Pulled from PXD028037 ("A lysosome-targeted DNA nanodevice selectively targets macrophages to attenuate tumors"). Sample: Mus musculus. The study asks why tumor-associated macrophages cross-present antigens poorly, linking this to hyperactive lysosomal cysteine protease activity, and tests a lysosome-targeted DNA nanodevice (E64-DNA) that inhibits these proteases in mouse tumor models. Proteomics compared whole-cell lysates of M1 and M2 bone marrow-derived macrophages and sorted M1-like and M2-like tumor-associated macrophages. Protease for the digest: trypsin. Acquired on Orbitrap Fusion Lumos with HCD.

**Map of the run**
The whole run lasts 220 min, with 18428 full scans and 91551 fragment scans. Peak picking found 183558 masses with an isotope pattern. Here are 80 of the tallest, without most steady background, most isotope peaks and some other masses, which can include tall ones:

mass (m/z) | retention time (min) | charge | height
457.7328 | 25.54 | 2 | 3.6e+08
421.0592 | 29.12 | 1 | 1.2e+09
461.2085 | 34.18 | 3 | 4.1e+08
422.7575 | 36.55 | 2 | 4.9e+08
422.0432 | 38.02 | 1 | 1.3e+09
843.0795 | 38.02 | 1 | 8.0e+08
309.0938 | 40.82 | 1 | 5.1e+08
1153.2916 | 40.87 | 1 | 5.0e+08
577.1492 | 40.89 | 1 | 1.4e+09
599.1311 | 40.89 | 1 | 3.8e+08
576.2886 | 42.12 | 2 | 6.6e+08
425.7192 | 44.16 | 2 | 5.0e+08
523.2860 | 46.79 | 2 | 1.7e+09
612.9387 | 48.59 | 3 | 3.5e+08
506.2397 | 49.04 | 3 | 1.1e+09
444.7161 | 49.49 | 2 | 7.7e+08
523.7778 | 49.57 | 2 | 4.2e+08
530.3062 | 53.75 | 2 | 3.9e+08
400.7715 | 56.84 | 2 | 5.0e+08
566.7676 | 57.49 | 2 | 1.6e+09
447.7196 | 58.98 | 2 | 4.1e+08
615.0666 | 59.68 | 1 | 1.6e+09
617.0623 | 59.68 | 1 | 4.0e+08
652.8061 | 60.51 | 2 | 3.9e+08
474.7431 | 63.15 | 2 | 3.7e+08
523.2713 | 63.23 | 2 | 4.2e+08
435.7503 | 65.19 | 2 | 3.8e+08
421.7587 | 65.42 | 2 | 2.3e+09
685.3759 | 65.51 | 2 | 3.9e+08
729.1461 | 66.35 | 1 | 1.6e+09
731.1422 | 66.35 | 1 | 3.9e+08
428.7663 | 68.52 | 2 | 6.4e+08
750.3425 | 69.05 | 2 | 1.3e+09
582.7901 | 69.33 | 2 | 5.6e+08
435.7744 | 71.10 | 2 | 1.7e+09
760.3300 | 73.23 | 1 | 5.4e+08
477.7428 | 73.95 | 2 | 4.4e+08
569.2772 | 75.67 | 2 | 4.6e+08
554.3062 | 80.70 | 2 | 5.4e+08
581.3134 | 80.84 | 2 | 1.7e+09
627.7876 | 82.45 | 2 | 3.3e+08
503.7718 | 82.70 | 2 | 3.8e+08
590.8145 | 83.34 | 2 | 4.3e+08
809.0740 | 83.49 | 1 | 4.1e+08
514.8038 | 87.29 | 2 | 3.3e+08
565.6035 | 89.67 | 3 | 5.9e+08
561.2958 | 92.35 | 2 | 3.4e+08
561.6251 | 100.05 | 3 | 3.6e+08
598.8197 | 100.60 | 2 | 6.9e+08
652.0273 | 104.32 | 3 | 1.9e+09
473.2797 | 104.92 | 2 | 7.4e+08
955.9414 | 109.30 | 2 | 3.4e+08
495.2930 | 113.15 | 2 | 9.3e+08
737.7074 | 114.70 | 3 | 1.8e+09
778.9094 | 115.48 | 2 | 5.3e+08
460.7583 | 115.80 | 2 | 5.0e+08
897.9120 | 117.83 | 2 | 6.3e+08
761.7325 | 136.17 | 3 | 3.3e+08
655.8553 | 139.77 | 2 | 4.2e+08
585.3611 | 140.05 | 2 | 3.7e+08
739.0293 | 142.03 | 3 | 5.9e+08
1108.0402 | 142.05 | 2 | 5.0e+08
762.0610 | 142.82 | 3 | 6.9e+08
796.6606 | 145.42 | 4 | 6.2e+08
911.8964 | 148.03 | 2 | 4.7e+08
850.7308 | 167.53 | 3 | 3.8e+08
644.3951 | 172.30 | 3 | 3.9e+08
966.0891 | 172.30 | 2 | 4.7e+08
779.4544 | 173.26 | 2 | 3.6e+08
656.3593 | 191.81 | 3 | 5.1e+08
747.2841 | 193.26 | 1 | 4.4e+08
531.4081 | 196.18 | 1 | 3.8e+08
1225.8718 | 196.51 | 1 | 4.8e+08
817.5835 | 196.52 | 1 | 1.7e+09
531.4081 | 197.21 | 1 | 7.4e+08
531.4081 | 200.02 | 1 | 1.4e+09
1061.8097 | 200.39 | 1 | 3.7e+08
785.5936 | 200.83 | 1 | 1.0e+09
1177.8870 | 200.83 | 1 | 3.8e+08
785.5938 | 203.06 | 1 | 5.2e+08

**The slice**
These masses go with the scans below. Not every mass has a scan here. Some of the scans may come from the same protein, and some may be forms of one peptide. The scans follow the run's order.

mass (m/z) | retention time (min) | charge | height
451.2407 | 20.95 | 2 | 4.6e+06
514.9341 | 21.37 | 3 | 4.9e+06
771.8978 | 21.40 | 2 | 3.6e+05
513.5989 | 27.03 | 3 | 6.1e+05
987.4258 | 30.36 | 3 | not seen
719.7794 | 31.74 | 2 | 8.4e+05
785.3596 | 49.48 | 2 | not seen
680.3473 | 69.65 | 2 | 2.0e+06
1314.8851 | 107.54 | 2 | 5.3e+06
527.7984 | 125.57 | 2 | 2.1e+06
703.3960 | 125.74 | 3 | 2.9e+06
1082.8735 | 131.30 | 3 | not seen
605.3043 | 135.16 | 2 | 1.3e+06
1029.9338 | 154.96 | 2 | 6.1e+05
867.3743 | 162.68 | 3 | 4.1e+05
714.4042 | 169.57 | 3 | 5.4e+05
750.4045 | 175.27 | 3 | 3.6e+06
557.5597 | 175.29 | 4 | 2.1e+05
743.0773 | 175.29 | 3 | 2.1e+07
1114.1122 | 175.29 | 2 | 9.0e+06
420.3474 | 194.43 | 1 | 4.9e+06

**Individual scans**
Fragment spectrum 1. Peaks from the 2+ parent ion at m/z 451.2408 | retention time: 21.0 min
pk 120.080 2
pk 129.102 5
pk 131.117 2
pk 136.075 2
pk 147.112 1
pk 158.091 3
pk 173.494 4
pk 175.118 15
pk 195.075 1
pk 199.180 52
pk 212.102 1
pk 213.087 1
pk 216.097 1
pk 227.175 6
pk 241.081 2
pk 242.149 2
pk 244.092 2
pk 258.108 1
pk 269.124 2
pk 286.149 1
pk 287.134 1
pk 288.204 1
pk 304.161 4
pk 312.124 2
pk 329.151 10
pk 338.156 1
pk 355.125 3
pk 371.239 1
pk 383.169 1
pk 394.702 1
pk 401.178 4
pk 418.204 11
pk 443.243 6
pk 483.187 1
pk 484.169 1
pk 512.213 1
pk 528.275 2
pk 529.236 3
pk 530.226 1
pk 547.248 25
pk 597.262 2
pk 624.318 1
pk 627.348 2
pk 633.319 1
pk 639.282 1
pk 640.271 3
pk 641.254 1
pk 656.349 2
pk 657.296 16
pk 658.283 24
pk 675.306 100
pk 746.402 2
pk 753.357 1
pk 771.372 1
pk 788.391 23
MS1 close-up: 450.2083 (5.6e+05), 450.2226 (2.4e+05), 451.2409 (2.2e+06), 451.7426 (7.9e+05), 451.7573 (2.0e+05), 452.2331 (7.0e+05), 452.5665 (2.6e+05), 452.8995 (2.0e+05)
Identified fragments: 175.118 is y1 +R, 304.161 is y2 +E, 418.204 is y3 +N, 547.248 is y4 +E, 675.306 is y5 +Q, 338.156 is y5++, 788.391 is y6 +I, 394.702 is y6++, 227.175 is b2 +II, 158.091 is y1-NH3, 286.149 is y2-H2O, 287.134 is y2-NH3, 401.178 is y3-NH3, 529.236 is y4-H2O, 530.226 is y4-NH3, 657.296 is y5-H2O, 658.283 is y5-NH3, 329.151 is y5-H2O++, 771.372 is y6-NH3, 199.180 is a2, 216.097 is internal EN-CO, 242.149 is internal IQ, 244.092 is internal EN, 258.108 is internal QE
Proposed sequence: IIQENER (0.99)
Protein: FK506-binding protein 15 (Fkbp15, Q6P9Q6)
Likely co-fragmented peptide: RLEEVTR (2+, m/z 451.76): 528.275 is b4, 627.348 is b5, 633.319 is y5, 746.402 is y6

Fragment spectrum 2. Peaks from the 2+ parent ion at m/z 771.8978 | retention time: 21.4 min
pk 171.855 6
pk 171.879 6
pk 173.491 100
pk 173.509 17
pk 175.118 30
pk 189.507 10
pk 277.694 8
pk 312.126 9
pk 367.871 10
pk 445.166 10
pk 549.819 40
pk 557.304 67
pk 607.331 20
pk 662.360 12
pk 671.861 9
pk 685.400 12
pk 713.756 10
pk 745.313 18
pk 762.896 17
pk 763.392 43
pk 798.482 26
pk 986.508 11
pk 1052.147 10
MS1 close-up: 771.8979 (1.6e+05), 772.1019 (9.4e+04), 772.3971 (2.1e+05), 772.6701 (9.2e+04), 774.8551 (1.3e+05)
Identified fragments: 175.118 is y1 +R, 557.304 is y5, 685.400 is y6 +K, 798.482 is y7 +L, 549.819 is y10++ +GKD, 607.331 is y11++ +N(+0.98), 445.166 is b4, 745.313 is b7 +GKD, 662.360 is y12-H2O++, 312.126 is b3-H2O, 762.896 is parent-H2O++, 763.392 is parent-NH3++
Proposed sequence: SNQN(+0.98)GKDLKPSTPR (0.90)
Protein: Nucleophosmin (Npm1, Q61937)

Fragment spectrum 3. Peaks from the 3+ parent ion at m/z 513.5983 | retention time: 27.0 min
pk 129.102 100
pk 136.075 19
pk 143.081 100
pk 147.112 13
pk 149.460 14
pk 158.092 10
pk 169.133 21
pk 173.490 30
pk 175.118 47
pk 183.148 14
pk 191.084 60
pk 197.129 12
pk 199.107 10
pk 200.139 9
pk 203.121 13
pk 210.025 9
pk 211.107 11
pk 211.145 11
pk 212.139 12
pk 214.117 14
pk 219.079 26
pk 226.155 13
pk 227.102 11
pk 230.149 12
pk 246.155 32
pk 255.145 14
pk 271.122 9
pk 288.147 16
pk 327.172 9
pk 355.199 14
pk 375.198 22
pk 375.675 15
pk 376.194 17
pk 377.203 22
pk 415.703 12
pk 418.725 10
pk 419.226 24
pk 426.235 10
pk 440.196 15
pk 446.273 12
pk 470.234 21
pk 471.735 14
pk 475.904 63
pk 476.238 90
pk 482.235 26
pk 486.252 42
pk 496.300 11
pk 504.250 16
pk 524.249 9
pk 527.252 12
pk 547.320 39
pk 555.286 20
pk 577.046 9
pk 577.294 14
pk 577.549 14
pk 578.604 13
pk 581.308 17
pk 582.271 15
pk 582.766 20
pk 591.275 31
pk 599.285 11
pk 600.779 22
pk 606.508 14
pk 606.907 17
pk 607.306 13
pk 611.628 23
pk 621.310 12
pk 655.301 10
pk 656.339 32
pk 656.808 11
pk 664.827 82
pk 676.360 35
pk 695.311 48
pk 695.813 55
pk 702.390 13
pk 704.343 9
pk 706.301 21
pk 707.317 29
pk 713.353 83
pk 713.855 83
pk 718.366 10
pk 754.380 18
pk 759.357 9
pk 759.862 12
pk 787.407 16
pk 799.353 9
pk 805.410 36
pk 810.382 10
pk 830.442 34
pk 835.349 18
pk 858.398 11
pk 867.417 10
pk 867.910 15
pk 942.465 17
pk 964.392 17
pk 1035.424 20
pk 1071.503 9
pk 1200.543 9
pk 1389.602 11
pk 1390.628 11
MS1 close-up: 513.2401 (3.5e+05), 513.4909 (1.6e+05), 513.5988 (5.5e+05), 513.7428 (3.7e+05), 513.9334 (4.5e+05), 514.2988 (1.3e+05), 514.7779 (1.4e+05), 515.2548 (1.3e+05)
Identified fragments: 175.118 is y1 +R, 446.273 is y4 +SAI, 547.320 is y5 +T, 676.360 is y6 +E, 805.410 is y7 +E, 942.465 is y8 +H, 471.735 is y8++, 1071.503 is y9 +E, 1200.543 is y10 +E, 600.779 is y10++, 664.827 is y11++ +K, 713.353 is y12++ +P, 475.904 is y12+++, 211.145 is b2 +LP, 158.092 is y1-NH3, 527.252 is y9-H2O++, 704.343 is y12-H2O++, 582.271 is b10-NH3++, 183.148 is a2, 355.199 is internal PKE, 524.249 is internal KEEH, 476.238 is y12+++ isotope, 713.855 is y12++ isotope
Proposed sequence: LPKEEHEETSAIR (0.99)
Protein: SEC24 homolog D, COPII coat complex component (Sec24d, Q6NXL1)
Likely co-fragmented peptide: SMVNTKPEKAEEDSEEAR (4+, m/z 513.24): 219.079 is b2, 246.155 is y2, 375.198 is y3, 591.275 is y5, 706.301 is y6, 835.349 is y7, 964.392 is y8, 1035.424 is y9

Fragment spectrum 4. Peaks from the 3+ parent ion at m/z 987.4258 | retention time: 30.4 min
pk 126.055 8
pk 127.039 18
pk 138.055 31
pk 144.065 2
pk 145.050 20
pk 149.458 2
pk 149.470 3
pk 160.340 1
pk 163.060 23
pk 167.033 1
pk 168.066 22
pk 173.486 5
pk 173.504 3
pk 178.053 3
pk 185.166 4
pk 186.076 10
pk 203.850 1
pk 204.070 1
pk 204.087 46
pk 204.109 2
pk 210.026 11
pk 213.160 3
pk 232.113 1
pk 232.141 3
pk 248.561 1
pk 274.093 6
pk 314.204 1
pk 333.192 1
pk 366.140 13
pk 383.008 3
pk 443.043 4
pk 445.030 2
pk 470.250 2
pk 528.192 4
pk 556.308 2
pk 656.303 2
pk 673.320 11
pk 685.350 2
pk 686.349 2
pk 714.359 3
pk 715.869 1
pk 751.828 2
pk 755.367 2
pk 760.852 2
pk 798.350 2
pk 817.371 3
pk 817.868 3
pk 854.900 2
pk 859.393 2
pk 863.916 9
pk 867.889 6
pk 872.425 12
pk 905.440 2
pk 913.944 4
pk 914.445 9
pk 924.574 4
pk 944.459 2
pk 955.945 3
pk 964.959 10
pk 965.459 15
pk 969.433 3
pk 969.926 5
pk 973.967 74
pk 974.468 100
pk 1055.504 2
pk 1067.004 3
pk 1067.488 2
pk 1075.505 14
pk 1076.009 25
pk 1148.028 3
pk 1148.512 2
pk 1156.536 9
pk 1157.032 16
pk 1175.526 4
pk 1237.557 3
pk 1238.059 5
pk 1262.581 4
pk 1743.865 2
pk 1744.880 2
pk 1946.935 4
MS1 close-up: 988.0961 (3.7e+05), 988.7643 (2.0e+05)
Identified fragments: 232.141 is y2 +GR, 333.192 is y3 +T, 470.250 is y4 +H, 213.160 is b2 +VL, 314.204 is b3 +T, 556.308 is b5 +NQ, 685.350 is b6 +E, 755.367 is b7-NH3, 185.166 is a2, 138.055 is oxonium HexNAc fragment, 144.065 is oxonium HexNAc fragment, 168.066 is oxonium HexNAc-2H2O, 186.076 is oxonium HexNAc-H2O, 204.087 is oxonium HexNAc, 366.140 is oxonium HexHexNAc, 528.192 is oxonium Hex2HexNAc, 872.425 is Y0++, 973.967 is Y1++, 1075.505 is Y2++, 1156.536 is Y3++, 1237.557 is Y4++, 1743.865 is Y0, 1946.935 is Y1, 974.468 is Y1++ isotope, 1076.009 is Y2++ isotope, 1157.032 is Y3++ isotope, 1238.059 is Y4++ isotope, 1744.880 is Y0 isotope
Proposed sequence: VLTNQESPYQN(+1216.42)HTGR (0.90)
Protein: Complement C1q subcomponent subunit A (C1qa, P98086)

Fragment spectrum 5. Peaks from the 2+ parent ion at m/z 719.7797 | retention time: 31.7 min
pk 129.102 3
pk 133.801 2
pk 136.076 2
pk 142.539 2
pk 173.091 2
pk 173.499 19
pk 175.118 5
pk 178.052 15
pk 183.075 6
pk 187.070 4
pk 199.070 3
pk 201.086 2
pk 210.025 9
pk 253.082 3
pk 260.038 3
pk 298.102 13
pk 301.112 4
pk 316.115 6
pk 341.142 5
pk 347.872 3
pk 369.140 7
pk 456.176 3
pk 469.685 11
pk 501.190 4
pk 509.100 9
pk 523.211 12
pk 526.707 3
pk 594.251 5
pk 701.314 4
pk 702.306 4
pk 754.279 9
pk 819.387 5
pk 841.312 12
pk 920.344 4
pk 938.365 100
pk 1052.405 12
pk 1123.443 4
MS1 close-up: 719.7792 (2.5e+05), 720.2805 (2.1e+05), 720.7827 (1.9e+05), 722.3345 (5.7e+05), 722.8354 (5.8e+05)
Identified fragments: 175.118 is y1 +R, 523.211 is y4 +GMC(+57.02), 594.251 is y5 +A, 754.279 is y6 +C(+57.02), 841.312 is y7 +S, 938.365 is y8 +P, 469.685 is y8++, 1052.405 is y9 +N, 526.707 is y9++, 1123.443 is y10 +A, 201.086 is b2 +EA, 316.115 is b3 +D, 501.190 is b5 +AN, 920.344 is y8-H2O, 183.075 is b2-H2O, 298.102 is b3-H2O, 369.140 is b4-H2O, 173.091 is a2, 187.070 is internal AD, 301.112 is internal DAN
Proposed sequence: EADANPSC(+57.02)AGMC(+57.02)R (0.99)
Protein: Nuclear pore complex protein Nup85 (Nup85, Q8R480)

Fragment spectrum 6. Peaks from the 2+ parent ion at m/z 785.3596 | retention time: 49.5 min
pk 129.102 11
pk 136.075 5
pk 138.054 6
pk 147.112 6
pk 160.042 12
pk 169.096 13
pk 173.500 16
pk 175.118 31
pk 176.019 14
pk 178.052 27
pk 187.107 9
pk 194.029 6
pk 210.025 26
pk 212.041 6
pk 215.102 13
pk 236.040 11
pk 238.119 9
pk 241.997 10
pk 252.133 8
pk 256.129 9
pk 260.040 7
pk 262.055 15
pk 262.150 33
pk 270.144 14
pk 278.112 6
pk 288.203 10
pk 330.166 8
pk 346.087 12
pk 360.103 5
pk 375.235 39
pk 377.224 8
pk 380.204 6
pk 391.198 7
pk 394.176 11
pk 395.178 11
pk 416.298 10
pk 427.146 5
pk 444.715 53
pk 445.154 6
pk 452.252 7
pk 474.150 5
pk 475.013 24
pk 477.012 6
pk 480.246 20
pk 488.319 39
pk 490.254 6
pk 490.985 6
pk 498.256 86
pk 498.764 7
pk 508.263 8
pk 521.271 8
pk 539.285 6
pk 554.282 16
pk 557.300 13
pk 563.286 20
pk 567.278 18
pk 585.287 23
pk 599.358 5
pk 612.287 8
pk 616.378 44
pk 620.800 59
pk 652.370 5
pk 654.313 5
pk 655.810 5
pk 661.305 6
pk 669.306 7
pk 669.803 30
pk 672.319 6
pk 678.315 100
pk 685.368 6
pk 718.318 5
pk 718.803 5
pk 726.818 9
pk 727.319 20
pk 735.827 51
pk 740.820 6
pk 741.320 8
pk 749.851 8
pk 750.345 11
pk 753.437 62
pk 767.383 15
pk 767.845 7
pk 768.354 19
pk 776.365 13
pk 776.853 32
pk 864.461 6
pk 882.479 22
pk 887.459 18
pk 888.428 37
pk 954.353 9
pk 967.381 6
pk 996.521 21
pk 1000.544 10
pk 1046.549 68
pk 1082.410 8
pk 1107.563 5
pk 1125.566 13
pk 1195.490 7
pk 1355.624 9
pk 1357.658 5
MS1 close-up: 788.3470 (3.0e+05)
Identified fragments: 175.118 is y1 +R, 288.203 is y2 +L, 375.235 is y3 +S, 488.319 is y4 +L, 616.378 is y5 +Q, 753.437 is y6 +H, 377.224 is y6++, 882.479 is y7 +E, 996.521 is y8 +N, 498.764 is y8++, 1125.566 is y9 +E, 563.286 is y9++, 620.800 is y10++ +D, 1355.624 is y11 +N(+0.98), 678.315 is y11++, 735.827 is y12++ +D, 215.102 is b2 +VD, 445.154 is b4 +N(+0.98)D, 954.353 is b8, 1082.410 is b9 +Q, 1195.490 is b10 +L, 599.358 is y5-NH3, 864.461 is y7-H2O, 490.254 is y8-NH3++, 1107.563 is y9-H2O, 554.282 is y9-H2O++, 612.287 is y10-NH3++, 669.306 is y11-H2O++, 669.803 is y11-NH3++, 726.818 is y12-H2O++, 727.319 is y12-NH3++, 427.146 is b4-H2O, 187.107 is a2, 776.853 is parent-NH3++, 346.087 is internal DN(+0.98)D, 360.103 is internal N(+0.98)DE, 474.150 is internal N(+0.98)DEN
Proposed sequence: VDN(+0.98)DENEHQLSLR (0.99)
Protein: Nucleophosmin (Npm1, Q61937)

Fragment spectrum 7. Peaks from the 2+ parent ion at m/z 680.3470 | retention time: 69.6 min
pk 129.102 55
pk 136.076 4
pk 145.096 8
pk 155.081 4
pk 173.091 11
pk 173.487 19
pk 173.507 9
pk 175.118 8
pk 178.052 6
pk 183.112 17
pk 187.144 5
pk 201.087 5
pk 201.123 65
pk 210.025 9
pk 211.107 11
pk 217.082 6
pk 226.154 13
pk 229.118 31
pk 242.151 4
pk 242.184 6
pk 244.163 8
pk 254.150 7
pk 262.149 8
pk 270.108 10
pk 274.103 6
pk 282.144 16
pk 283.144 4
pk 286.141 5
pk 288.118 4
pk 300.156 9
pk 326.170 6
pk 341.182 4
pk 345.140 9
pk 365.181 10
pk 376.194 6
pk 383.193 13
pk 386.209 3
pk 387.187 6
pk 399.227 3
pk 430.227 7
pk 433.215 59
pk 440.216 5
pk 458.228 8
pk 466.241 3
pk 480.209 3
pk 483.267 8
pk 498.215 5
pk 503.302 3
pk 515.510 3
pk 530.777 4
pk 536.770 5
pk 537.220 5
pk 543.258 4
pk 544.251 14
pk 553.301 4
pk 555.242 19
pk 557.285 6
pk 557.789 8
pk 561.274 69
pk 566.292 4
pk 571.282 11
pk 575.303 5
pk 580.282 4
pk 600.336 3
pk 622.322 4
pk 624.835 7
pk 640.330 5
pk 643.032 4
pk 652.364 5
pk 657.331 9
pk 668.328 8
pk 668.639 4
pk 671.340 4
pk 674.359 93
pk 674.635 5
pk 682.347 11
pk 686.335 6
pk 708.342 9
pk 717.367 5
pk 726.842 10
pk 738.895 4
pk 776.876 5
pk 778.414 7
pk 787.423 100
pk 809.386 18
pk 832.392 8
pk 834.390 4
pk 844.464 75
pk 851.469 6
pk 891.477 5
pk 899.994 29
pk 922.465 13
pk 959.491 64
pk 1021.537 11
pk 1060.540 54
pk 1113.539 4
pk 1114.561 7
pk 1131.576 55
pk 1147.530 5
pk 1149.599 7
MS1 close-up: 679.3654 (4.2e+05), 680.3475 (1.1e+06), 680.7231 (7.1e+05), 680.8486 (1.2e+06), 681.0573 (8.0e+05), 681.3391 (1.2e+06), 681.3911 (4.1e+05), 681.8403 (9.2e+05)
Identified fragments: 175.118 is y1 +R, 262.149 is y2 +S, 376.194 is y3 +N, 433.215 is y4 +G, 561.274 is y5 +Q, 674.359 is y6 +L, 844.464 is y8 +GL, 959.491 is y9 +D, 1060.540 is y10 +T, 530.777 is y10++, 1131.576 is y11 +A, 566.292 is y11++, 229.118 is b2 +EV, 300.156 is b3 +A, 686.335 is b7, 543.258 is y5-H2O, 544.251 is y5-NH3, 657.331 is y6-NH3, 557.285 is y11-H2O++, 211.107 is b2-H2O, 282.144 is b3-H2O, 383.193 is b4-H2O, 498.215 is b5-H2O, 555.242 is b6-H2O, 668.328 is b7-H2O, 201.123 is a2, 671.340 is parent-H2O++, 145.096 is internal AT-CO, 155.081 is internal AT-H2O, 173.091 is internal AT, 217.082 is internal TD, 242.151 is internal LQ, 270.108 is internal ATD-H2O, 274.103 is internal TDG, 286.141 is internal DGL, 288.118 is internal ATD, 345.140 is internal ATDG, 387.187 is internal VATD, 399.227 is internal DGLL, 557.789 is y11-H2O++ isotope
Proposed sequence: EVATDGLLQGNSR (0.99)
Protein: FK506-binding protein 15 (Fkbp15, Q6P9Q6)

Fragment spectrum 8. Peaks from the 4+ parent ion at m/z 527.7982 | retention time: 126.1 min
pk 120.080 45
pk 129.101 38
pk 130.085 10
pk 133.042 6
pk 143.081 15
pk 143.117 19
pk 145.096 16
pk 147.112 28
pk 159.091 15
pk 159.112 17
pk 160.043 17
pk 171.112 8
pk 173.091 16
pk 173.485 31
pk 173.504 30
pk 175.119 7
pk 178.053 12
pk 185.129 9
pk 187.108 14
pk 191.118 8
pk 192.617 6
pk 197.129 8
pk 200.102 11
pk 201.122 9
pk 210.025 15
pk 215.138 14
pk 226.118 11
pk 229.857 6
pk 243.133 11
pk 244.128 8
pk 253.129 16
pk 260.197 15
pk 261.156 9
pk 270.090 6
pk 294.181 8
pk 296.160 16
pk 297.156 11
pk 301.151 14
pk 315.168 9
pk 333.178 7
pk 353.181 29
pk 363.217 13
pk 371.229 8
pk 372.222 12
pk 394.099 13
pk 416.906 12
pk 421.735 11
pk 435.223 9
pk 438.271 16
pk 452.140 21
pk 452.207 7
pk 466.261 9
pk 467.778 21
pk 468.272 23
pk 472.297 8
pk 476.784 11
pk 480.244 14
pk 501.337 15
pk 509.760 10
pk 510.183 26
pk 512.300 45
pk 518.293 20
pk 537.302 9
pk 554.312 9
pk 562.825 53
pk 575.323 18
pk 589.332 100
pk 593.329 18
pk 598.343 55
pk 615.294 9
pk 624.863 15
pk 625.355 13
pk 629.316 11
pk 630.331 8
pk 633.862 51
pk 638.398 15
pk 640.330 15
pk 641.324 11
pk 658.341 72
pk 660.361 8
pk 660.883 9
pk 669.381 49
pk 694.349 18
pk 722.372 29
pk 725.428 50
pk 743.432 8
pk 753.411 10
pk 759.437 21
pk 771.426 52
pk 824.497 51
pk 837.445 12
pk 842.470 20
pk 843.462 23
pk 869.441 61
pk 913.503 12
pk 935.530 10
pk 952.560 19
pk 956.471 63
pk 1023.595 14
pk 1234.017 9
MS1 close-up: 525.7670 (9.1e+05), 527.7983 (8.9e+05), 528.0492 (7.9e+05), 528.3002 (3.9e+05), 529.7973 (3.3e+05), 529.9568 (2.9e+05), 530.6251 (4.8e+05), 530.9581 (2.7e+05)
Identified fragments: 147.112 is y1 +K, 260.197 is y2 +L, 501.337 is y4 +LQ, 638.398 is y5 +H, 725.428 is y6 +S, 363.217 is y6++, 824.497 is y7 +V, 952.560 is y8 +Q, 476.784 is y8++, 1023.595 is y9 +A, 512.300 is y9++, 562.825 is y10++ +T, 598.343 is y11++ +A, 633.862 is y12++ +A, 669.381 is y13++ +A, 658.341 is b6, 771.426 is b7 +L, 842.470 is b8 +A, 421.735 is b8++, 913.503 is b9 +A, 129.101 is y1-H2O, 130.085 is y1-NH3, 371.229 is y3-NH3, 935.530 is y8-NH3, 467.778 is y8-H2O++, 468.272 is y8-NH3++, 554.312 is y10-NH3++, 589.332 is y11-H2O++, 624.863 is y12-H2O++, 625.355 is y12-NH3++, 640.330 is b6-H2O, 753.411 is b7-H2O, 743.432 is a7, 143.081 is internal AA, 145.096 is internal AT-CO, 159.112 is internal VS-CO, 173.091 is internal AT, 185.129 is internal LA, 187.108 is internal VS, 200.102 is internal AQ, 201.122 is internal VT, 215.138 is internal EL-CO, 226.118 is internal AAT-H2O, 243.133 is internal EL, 244.128 is internal AAT, 297.156 is internal QVS-H2O, 301.151 is internal TAQ, 315.168 is internal QVS
Proposed sequence: AKVTEELAAATAQVSHLQLK (0.98)
Protein: FK506-binding protein 15 (Fkbp15, Q6P9Q6)

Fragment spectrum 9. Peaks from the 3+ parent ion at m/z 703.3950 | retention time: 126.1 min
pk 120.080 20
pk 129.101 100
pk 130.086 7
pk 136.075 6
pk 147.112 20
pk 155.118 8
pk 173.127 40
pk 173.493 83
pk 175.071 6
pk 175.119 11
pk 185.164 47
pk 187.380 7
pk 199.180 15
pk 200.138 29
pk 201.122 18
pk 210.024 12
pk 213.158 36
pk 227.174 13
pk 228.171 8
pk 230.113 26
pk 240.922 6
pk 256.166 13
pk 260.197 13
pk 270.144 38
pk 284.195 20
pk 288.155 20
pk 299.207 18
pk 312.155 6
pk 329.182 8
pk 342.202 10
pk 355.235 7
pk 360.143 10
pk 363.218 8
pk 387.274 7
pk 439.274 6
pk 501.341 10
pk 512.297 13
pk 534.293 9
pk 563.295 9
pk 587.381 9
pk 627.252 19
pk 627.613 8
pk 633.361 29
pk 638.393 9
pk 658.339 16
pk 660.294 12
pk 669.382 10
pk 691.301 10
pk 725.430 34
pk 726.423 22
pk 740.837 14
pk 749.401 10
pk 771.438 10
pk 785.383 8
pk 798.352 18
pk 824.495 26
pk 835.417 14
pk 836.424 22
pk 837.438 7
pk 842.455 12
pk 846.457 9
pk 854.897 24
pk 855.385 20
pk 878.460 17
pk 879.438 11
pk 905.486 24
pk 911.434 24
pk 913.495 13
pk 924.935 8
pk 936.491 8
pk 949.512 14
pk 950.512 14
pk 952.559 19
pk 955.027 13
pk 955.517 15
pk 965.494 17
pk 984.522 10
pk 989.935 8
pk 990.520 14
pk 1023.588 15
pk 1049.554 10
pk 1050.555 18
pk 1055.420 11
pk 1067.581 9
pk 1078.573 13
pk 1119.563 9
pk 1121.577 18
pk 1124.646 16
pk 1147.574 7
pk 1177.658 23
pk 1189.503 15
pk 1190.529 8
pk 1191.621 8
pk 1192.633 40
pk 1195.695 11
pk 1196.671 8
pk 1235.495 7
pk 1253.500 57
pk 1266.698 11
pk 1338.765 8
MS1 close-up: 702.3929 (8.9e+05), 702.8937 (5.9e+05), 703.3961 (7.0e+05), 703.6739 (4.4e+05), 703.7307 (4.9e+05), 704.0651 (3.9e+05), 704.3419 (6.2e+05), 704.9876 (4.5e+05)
The same neutral mass as scan 8, at another charge and at about the same time. The peaks in common include that scan's y5, y6, y6++, y7, y8, y9, y9++ and y13++.
Identified fragments: 147.112 is y1 +K, 260.197 is y2 +L, 501.341 is y4 +LQ, 638.393 is y5 +H, 725.430 is y6 +S, 363.218 is y6++, 824.495 is y7 +V, 952.559 is y8 +Q, 1023.588 is y9 +A, 512.297 is y9++, 1124.646 is y10 +T, 1195.695 is y11 +A, 1266.698 is y12 +A, 669.382 is y13++ +A, 905.486 is y17++, 955.027 is y18++ +V, 200.138 is b2 +AK, 299.207 is b3 +V, 658.339 is b6 +TEE, 771.438 is b7 +L, 842.455 is b8 +A, 913.495 is b9 +A, 984.522 is b10 +A, 129.101 is y1-H2O, 130.086 is y1-NH3, 1177.658 is y11-H2O, 846.457 is y16-NH3++, 1067.581 is b11-H2O, 534.293 is b11-H2O++, 256.166 is internal LAA
Proposed sequence: AKVTEELAAATAQVSHLQLK (0.99)
Protein: FK506-binding protein 15 (Fkbp15, Q6P9Q6)
Likely co-fragmented peptide: IVAATLSDPELFK (2+, m/z 702.39): 213.158 is b2, 284.195 is b3, 355.235 is b4, 633.361 is y5, 835.417 is y7, 1049.554 is y9, 1191.621 is y11

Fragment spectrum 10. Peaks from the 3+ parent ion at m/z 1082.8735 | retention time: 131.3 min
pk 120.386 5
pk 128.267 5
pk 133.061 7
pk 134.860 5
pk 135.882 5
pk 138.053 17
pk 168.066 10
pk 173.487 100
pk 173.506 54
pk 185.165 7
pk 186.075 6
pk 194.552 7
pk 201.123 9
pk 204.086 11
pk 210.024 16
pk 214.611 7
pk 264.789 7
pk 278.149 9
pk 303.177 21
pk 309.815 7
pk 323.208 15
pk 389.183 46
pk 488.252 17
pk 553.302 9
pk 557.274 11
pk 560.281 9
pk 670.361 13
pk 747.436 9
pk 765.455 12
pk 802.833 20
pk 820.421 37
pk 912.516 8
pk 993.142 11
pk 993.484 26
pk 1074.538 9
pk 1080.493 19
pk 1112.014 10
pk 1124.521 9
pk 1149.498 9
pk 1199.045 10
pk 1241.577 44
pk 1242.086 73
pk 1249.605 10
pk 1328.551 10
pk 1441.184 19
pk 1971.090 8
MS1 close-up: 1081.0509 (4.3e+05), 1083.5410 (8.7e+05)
Identified fragments: 303.177 is y2 +QR, 560.281 is y5 +AAD, 1149.498 is y10, 1080.493 is y20++, 1241.577 is y23++ +PPK, 765.455 is b8, 747.436 is b8-H2O, 185.165 is a2, 1242.086 is y23++ isotope
Proposed sequence: VLGPPTSIPPKPPGPVTMDSESEEMLAADQR (0.60); other (0.40)
Protein: FK506-binding protein 15 (Fkbp15, Q6P9Q6), if the peptide is right

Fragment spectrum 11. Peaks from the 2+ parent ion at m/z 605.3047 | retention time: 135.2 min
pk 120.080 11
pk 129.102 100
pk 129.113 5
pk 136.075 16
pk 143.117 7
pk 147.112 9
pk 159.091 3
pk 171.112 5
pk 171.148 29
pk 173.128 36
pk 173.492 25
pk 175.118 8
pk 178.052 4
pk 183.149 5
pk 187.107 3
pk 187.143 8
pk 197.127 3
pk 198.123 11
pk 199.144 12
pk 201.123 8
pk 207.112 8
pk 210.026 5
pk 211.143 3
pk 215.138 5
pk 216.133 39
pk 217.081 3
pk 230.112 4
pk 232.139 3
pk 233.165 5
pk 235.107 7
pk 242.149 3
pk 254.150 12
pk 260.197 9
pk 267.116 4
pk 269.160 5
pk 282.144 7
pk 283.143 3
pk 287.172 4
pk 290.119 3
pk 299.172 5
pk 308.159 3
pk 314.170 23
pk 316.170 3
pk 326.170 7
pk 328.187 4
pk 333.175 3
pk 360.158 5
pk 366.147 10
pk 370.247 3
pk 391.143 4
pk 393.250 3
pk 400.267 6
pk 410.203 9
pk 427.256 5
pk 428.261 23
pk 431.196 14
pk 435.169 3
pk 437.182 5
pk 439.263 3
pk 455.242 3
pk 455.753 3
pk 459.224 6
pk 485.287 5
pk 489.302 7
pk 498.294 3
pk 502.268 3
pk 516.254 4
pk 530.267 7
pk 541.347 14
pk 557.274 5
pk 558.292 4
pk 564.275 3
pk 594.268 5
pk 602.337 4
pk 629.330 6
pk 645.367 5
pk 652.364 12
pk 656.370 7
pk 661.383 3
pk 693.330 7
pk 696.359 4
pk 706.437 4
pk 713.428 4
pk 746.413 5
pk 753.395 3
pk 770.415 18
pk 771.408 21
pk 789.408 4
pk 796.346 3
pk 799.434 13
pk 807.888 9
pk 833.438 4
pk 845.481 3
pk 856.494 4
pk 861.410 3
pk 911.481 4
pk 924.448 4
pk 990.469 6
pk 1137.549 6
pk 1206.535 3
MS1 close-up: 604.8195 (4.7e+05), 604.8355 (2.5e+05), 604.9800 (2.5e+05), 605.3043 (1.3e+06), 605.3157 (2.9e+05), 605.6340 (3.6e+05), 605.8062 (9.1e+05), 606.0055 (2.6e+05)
Identified fragments: no ion series assigned
Proposed sequence: unassigned

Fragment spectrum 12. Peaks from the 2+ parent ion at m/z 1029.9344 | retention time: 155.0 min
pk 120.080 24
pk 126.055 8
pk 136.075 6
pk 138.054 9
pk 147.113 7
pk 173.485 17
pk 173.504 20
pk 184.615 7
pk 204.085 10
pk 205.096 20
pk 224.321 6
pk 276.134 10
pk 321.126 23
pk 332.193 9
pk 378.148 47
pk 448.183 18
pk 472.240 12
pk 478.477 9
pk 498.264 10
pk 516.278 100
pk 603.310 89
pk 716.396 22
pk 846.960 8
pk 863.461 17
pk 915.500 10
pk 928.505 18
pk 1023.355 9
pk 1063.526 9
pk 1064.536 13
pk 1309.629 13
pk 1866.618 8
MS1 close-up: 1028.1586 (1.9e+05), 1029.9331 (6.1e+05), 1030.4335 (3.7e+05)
Identified fragments: 147.113 is y1 +K, 332.193 is y4 +GGA, 516.278 is y6 +PS, 603.310 is y7 +S, 716.396 is y8 +L, 863.461 is y9 +F, 321.126 is b2 +(+42.01)-MF, 378.148 is b3 +G, 498.264 is y6-H2O, 205.096 is internal FG, 276.134 is internal FGA, 120.080 is F immonium
Proposed sequence: (+42.01)-MFGAGDEDDTDFLSPSGGAK (0.90)
Protein: FK506-binding protein 15 (Fkbp15, Q6P9Q6)

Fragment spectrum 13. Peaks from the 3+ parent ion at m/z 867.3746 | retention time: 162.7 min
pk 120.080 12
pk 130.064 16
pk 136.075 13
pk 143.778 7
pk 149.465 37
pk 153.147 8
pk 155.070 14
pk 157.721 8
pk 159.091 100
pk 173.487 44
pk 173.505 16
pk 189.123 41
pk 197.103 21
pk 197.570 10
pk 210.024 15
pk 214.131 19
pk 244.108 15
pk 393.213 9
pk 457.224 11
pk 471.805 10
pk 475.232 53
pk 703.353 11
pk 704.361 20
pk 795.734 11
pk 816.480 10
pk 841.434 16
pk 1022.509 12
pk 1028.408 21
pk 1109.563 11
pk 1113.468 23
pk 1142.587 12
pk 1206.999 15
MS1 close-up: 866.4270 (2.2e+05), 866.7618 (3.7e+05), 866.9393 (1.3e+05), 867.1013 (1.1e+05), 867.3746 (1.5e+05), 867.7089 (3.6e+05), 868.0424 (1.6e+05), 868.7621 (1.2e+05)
Identified fragments: 189.123 is y2 +LG, 214.131 is b2 +GR, 816.480 is b8, 1028.408 is b19++, 1113.468 is b21++ +IG, 197.103 is b2-NH3, 393.213 is internal PPPT, 120.080 is F immonium, 159.091 is W immonium
Proposed sequence: GRPPPTPLFGDDDDDDDDDIGWLG (0.60); other (0.40)
Protein: FK506-binding protein 15 (Fkbp15, Q6P9Q6), if the peptide is right

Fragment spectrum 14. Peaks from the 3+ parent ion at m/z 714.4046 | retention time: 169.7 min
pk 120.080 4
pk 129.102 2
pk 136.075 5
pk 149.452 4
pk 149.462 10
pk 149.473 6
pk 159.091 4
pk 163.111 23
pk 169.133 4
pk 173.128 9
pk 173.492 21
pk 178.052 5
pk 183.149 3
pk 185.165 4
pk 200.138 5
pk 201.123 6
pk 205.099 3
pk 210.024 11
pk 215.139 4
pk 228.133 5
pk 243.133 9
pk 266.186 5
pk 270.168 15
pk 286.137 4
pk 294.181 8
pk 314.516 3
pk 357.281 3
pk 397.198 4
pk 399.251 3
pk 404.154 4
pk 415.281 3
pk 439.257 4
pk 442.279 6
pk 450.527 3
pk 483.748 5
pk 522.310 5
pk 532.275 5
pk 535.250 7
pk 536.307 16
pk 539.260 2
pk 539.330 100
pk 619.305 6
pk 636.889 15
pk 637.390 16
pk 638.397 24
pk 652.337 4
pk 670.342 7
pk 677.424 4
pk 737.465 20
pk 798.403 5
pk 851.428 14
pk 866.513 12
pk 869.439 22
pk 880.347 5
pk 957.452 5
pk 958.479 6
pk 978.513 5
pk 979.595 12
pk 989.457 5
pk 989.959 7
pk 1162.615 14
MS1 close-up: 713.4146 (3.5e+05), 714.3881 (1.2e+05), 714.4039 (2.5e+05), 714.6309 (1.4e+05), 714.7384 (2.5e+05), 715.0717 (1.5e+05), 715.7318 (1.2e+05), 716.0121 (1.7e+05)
Identified fragments: 442.279 is y4, 539.330 is y5 +P, 270.168 is y5++, 638.397 is y6 +V, 737.465 is y7 +V, 866.513 is y8 +E, 979.595 is y9 +L, 636.889 is y12++ +PPV, 670.342 is b7, 798.403 is b8 +Q, 869.439 is b9 +A, 1162.615 is b12 +PPV, 522.310 is y5-NH3, 652.337 is b7-H2O, 851.428 is b9-H2O, 173.128 is internal SI-CO, 200.138 is internal VQ-CO, 201.123 is internal SI, 215.139 is internal LE-CO, 228.133 is internal VQ, 243.133 is internal LE, 294.181 is internal PPV, 439.257 is internal PVLE, 536.307 is internal PPVLE, 637.390 is internal PVLEVV
Proposed sequence: EGPSSIVQAPPVLEVVPPLGR (0.90)
Protein: Cdc42 effector protein 4 (Cdc42ep4, Q9JM96)

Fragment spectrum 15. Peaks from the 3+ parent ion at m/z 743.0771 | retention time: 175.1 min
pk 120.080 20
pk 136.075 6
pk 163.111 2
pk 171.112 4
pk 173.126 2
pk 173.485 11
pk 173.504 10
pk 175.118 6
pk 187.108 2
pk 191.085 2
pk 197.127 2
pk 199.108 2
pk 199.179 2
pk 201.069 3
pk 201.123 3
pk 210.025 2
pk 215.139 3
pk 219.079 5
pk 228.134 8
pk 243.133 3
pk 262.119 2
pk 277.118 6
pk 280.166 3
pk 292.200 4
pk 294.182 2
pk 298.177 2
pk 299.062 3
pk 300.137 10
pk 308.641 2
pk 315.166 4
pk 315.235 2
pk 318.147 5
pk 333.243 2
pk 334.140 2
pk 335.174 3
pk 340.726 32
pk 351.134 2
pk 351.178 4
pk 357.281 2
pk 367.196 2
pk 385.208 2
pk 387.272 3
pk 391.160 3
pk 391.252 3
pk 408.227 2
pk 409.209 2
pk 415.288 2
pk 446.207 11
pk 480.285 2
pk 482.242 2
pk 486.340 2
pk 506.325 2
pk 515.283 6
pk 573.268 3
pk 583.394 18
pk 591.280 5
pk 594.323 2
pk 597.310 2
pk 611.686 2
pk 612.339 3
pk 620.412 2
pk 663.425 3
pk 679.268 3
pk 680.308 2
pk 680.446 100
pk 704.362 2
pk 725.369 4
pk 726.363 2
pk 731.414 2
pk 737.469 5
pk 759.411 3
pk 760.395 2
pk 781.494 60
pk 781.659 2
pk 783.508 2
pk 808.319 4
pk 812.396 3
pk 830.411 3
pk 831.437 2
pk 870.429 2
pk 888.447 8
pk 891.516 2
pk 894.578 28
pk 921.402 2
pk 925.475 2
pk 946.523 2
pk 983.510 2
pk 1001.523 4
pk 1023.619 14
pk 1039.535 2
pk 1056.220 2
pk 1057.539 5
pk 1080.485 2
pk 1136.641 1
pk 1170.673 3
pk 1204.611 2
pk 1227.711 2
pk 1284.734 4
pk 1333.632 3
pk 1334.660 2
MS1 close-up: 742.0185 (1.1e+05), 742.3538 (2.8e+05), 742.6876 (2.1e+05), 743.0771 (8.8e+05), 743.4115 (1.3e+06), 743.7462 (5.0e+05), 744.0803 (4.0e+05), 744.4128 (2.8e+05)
Identified fragments: 175.118 is y1 +R, 387.272 is y3 +VL, 486.340 is y4 +V, 583.394 is y5 +P, 292.200 is y5++, 680.446 is y6 +P, 340.726 is y6++, 781.494 is y7 +T, 391.252 is y7++, 894.578 is y8 +I, 1023.619 is y9 +E, 1227.711 is y11 +GF, 1284.734 is y12 +G, 891.516 is y17++, 219.079 is b2 +MS, 318.147 is b3 +V, 446.207 is b4 +Q, 830.411 is b8, 1057.539 is b11 +LGG, 1204.611 is b12 +F, 1333.632 is b13 +E, 663.425 is y6-NH3, 201.069 is b2-H2O, 300.137 is b3-H2O, 725.369 is b7-H2O, 812.396 is b8-H2O, 925.475 is b9-H2O, 1039.535 is b11-H2O, 191.085 is a2, 171.112 is internal LG, 187.108 is internal SV, 197.127 is internal PV, 199.108 is internal PT, 201.123 is internal TV, 215.139 is internal IT, 228.134 is internal VQ, 243.133 is internal EI, 262.119 is internal GGF, 277.118 is internal FE, 280.166 is internal PTV-H2O, 294.182 is internal PPV, 298.177 is internal PTV, 315.166 is internal SVQ, 334.140 is internal GFE, 385.208 is internal PTVS, 391.160 is internal GGFE, 120.080 is F immonium
Proposed sequence: MSVQPTVSLGGFEITPPVVLR (0.99)
Protein: Nucleophosmin (Npm1, Q61937)

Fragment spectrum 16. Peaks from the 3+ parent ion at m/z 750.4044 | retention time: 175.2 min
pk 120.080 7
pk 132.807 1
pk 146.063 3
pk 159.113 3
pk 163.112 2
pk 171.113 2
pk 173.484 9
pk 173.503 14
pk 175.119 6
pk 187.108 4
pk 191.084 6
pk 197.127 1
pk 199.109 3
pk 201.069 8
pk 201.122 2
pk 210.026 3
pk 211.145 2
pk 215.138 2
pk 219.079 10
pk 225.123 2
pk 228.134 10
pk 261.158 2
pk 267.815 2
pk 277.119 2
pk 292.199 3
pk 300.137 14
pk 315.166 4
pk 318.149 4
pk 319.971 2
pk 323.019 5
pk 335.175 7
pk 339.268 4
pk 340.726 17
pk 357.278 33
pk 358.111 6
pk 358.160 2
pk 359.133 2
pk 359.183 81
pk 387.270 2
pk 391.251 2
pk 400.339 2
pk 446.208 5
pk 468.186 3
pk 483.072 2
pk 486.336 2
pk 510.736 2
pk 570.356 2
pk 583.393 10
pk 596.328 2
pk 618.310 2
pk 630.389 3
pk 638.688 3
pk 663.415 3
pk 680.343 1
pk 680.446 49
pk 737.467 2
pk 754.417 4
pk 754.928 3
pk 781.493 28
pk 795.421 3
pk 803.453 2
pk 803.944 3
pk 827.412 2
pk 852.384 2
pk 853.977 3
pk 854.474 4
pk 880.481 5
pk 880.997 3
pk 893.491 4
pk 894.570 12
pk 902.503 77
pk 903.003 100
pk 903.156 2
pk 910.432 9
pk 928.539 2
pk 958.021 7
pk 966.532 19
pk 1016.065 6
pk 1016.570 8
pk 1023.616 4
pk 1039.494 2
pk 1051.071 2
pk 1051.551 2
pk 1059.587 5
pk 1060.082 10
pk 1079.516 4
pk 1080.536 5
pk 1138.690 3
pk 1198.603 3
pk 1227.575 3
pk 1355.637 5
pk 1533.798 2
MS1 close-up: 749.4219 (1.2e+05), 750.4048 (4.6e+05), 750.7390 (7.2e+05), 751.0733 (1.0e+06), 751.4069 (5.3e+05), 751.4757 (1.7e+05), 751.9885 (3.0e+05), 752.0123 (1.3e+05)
Identified fragments: no ion series assigned
Proposed sequence: no confident match

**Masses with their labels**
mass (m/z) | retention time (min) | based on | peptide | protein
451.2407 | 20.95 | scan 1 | IIQENER | Fkbp15
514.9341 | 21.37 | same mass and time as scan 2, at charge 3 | SNQN(+0.98)GKDLKPSTPR | Npm1
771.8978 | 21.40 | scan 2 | SNQN(+0.98)GKDLKPSTPR | Npm1
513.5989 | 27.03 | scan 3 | LPKEEHEETSAIR | Sec24d
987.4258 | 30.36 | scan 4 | VLTNQESPYQN(+1216.42)HTGR | C1qa
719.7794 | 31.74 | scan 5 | EADANPSC(+57.02)AGMC(+57.02)R | Nup85
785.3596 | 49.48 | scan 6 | VDN(+0.98)DENEHQLSLR | Npm1
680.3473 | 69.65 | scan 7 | EVATDGLLQGNSR | Fkbp15
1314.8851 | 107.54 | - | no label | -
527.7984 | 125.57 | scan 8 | AKVTEELAAATAQVSHLQLK | Fkbp15
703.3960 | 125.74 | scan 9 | AKVTEELAAATAQVSHLQLK | Fkbp15
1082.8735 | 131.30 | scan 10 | VLGPPTSIPPKPPGPVTMDSESEEMLAADQR (uncertain) | Fkbp15, if the peptide is right
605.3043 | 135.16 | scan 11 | no label | -
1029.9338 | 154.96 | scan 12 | (+42.01)-MFGAGDEDDTDFLSPSGGAK | Fkbp15
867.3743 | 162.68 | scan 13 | GRPPPTPLFGDDDDDDDDDIGWLG (uncertain) | Fkbp15, if the peptide is right
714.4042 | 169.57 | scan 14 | EGPSSIVQAPPVLEVVPPLGR | Cdc42ep4
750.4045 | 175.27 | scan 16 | no label | -
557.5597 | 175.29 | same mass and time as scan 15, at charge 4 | MSVQPTVSLGGFEITPPVVLR | Npm1
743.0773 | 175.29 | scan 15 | MSVQPTVSLGGFEITPPVVLR | Npm1
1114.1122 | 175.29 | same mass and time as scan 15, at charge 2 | MSVQPTVSLGGFEITPPVVLR | Npm1
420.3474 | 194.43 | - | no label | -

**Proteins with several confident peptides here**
- Scans 1, 7, 8, 9 and 12: 4 peptides of FK506-binding protein 15 (Fkbp15, Q6P9Q6). These scans cover residues 1-20, 568-574, 637-656 and 1076-1088 of its 1216 residues. Scans 10 and 13 may belong here too.
- Scans 2, 6 and 15: 3 peptides of Nucleophosmin (Npm1, Q61937). These scans cover residues 33-45, 81-101 and 206-219 of its 292 residues.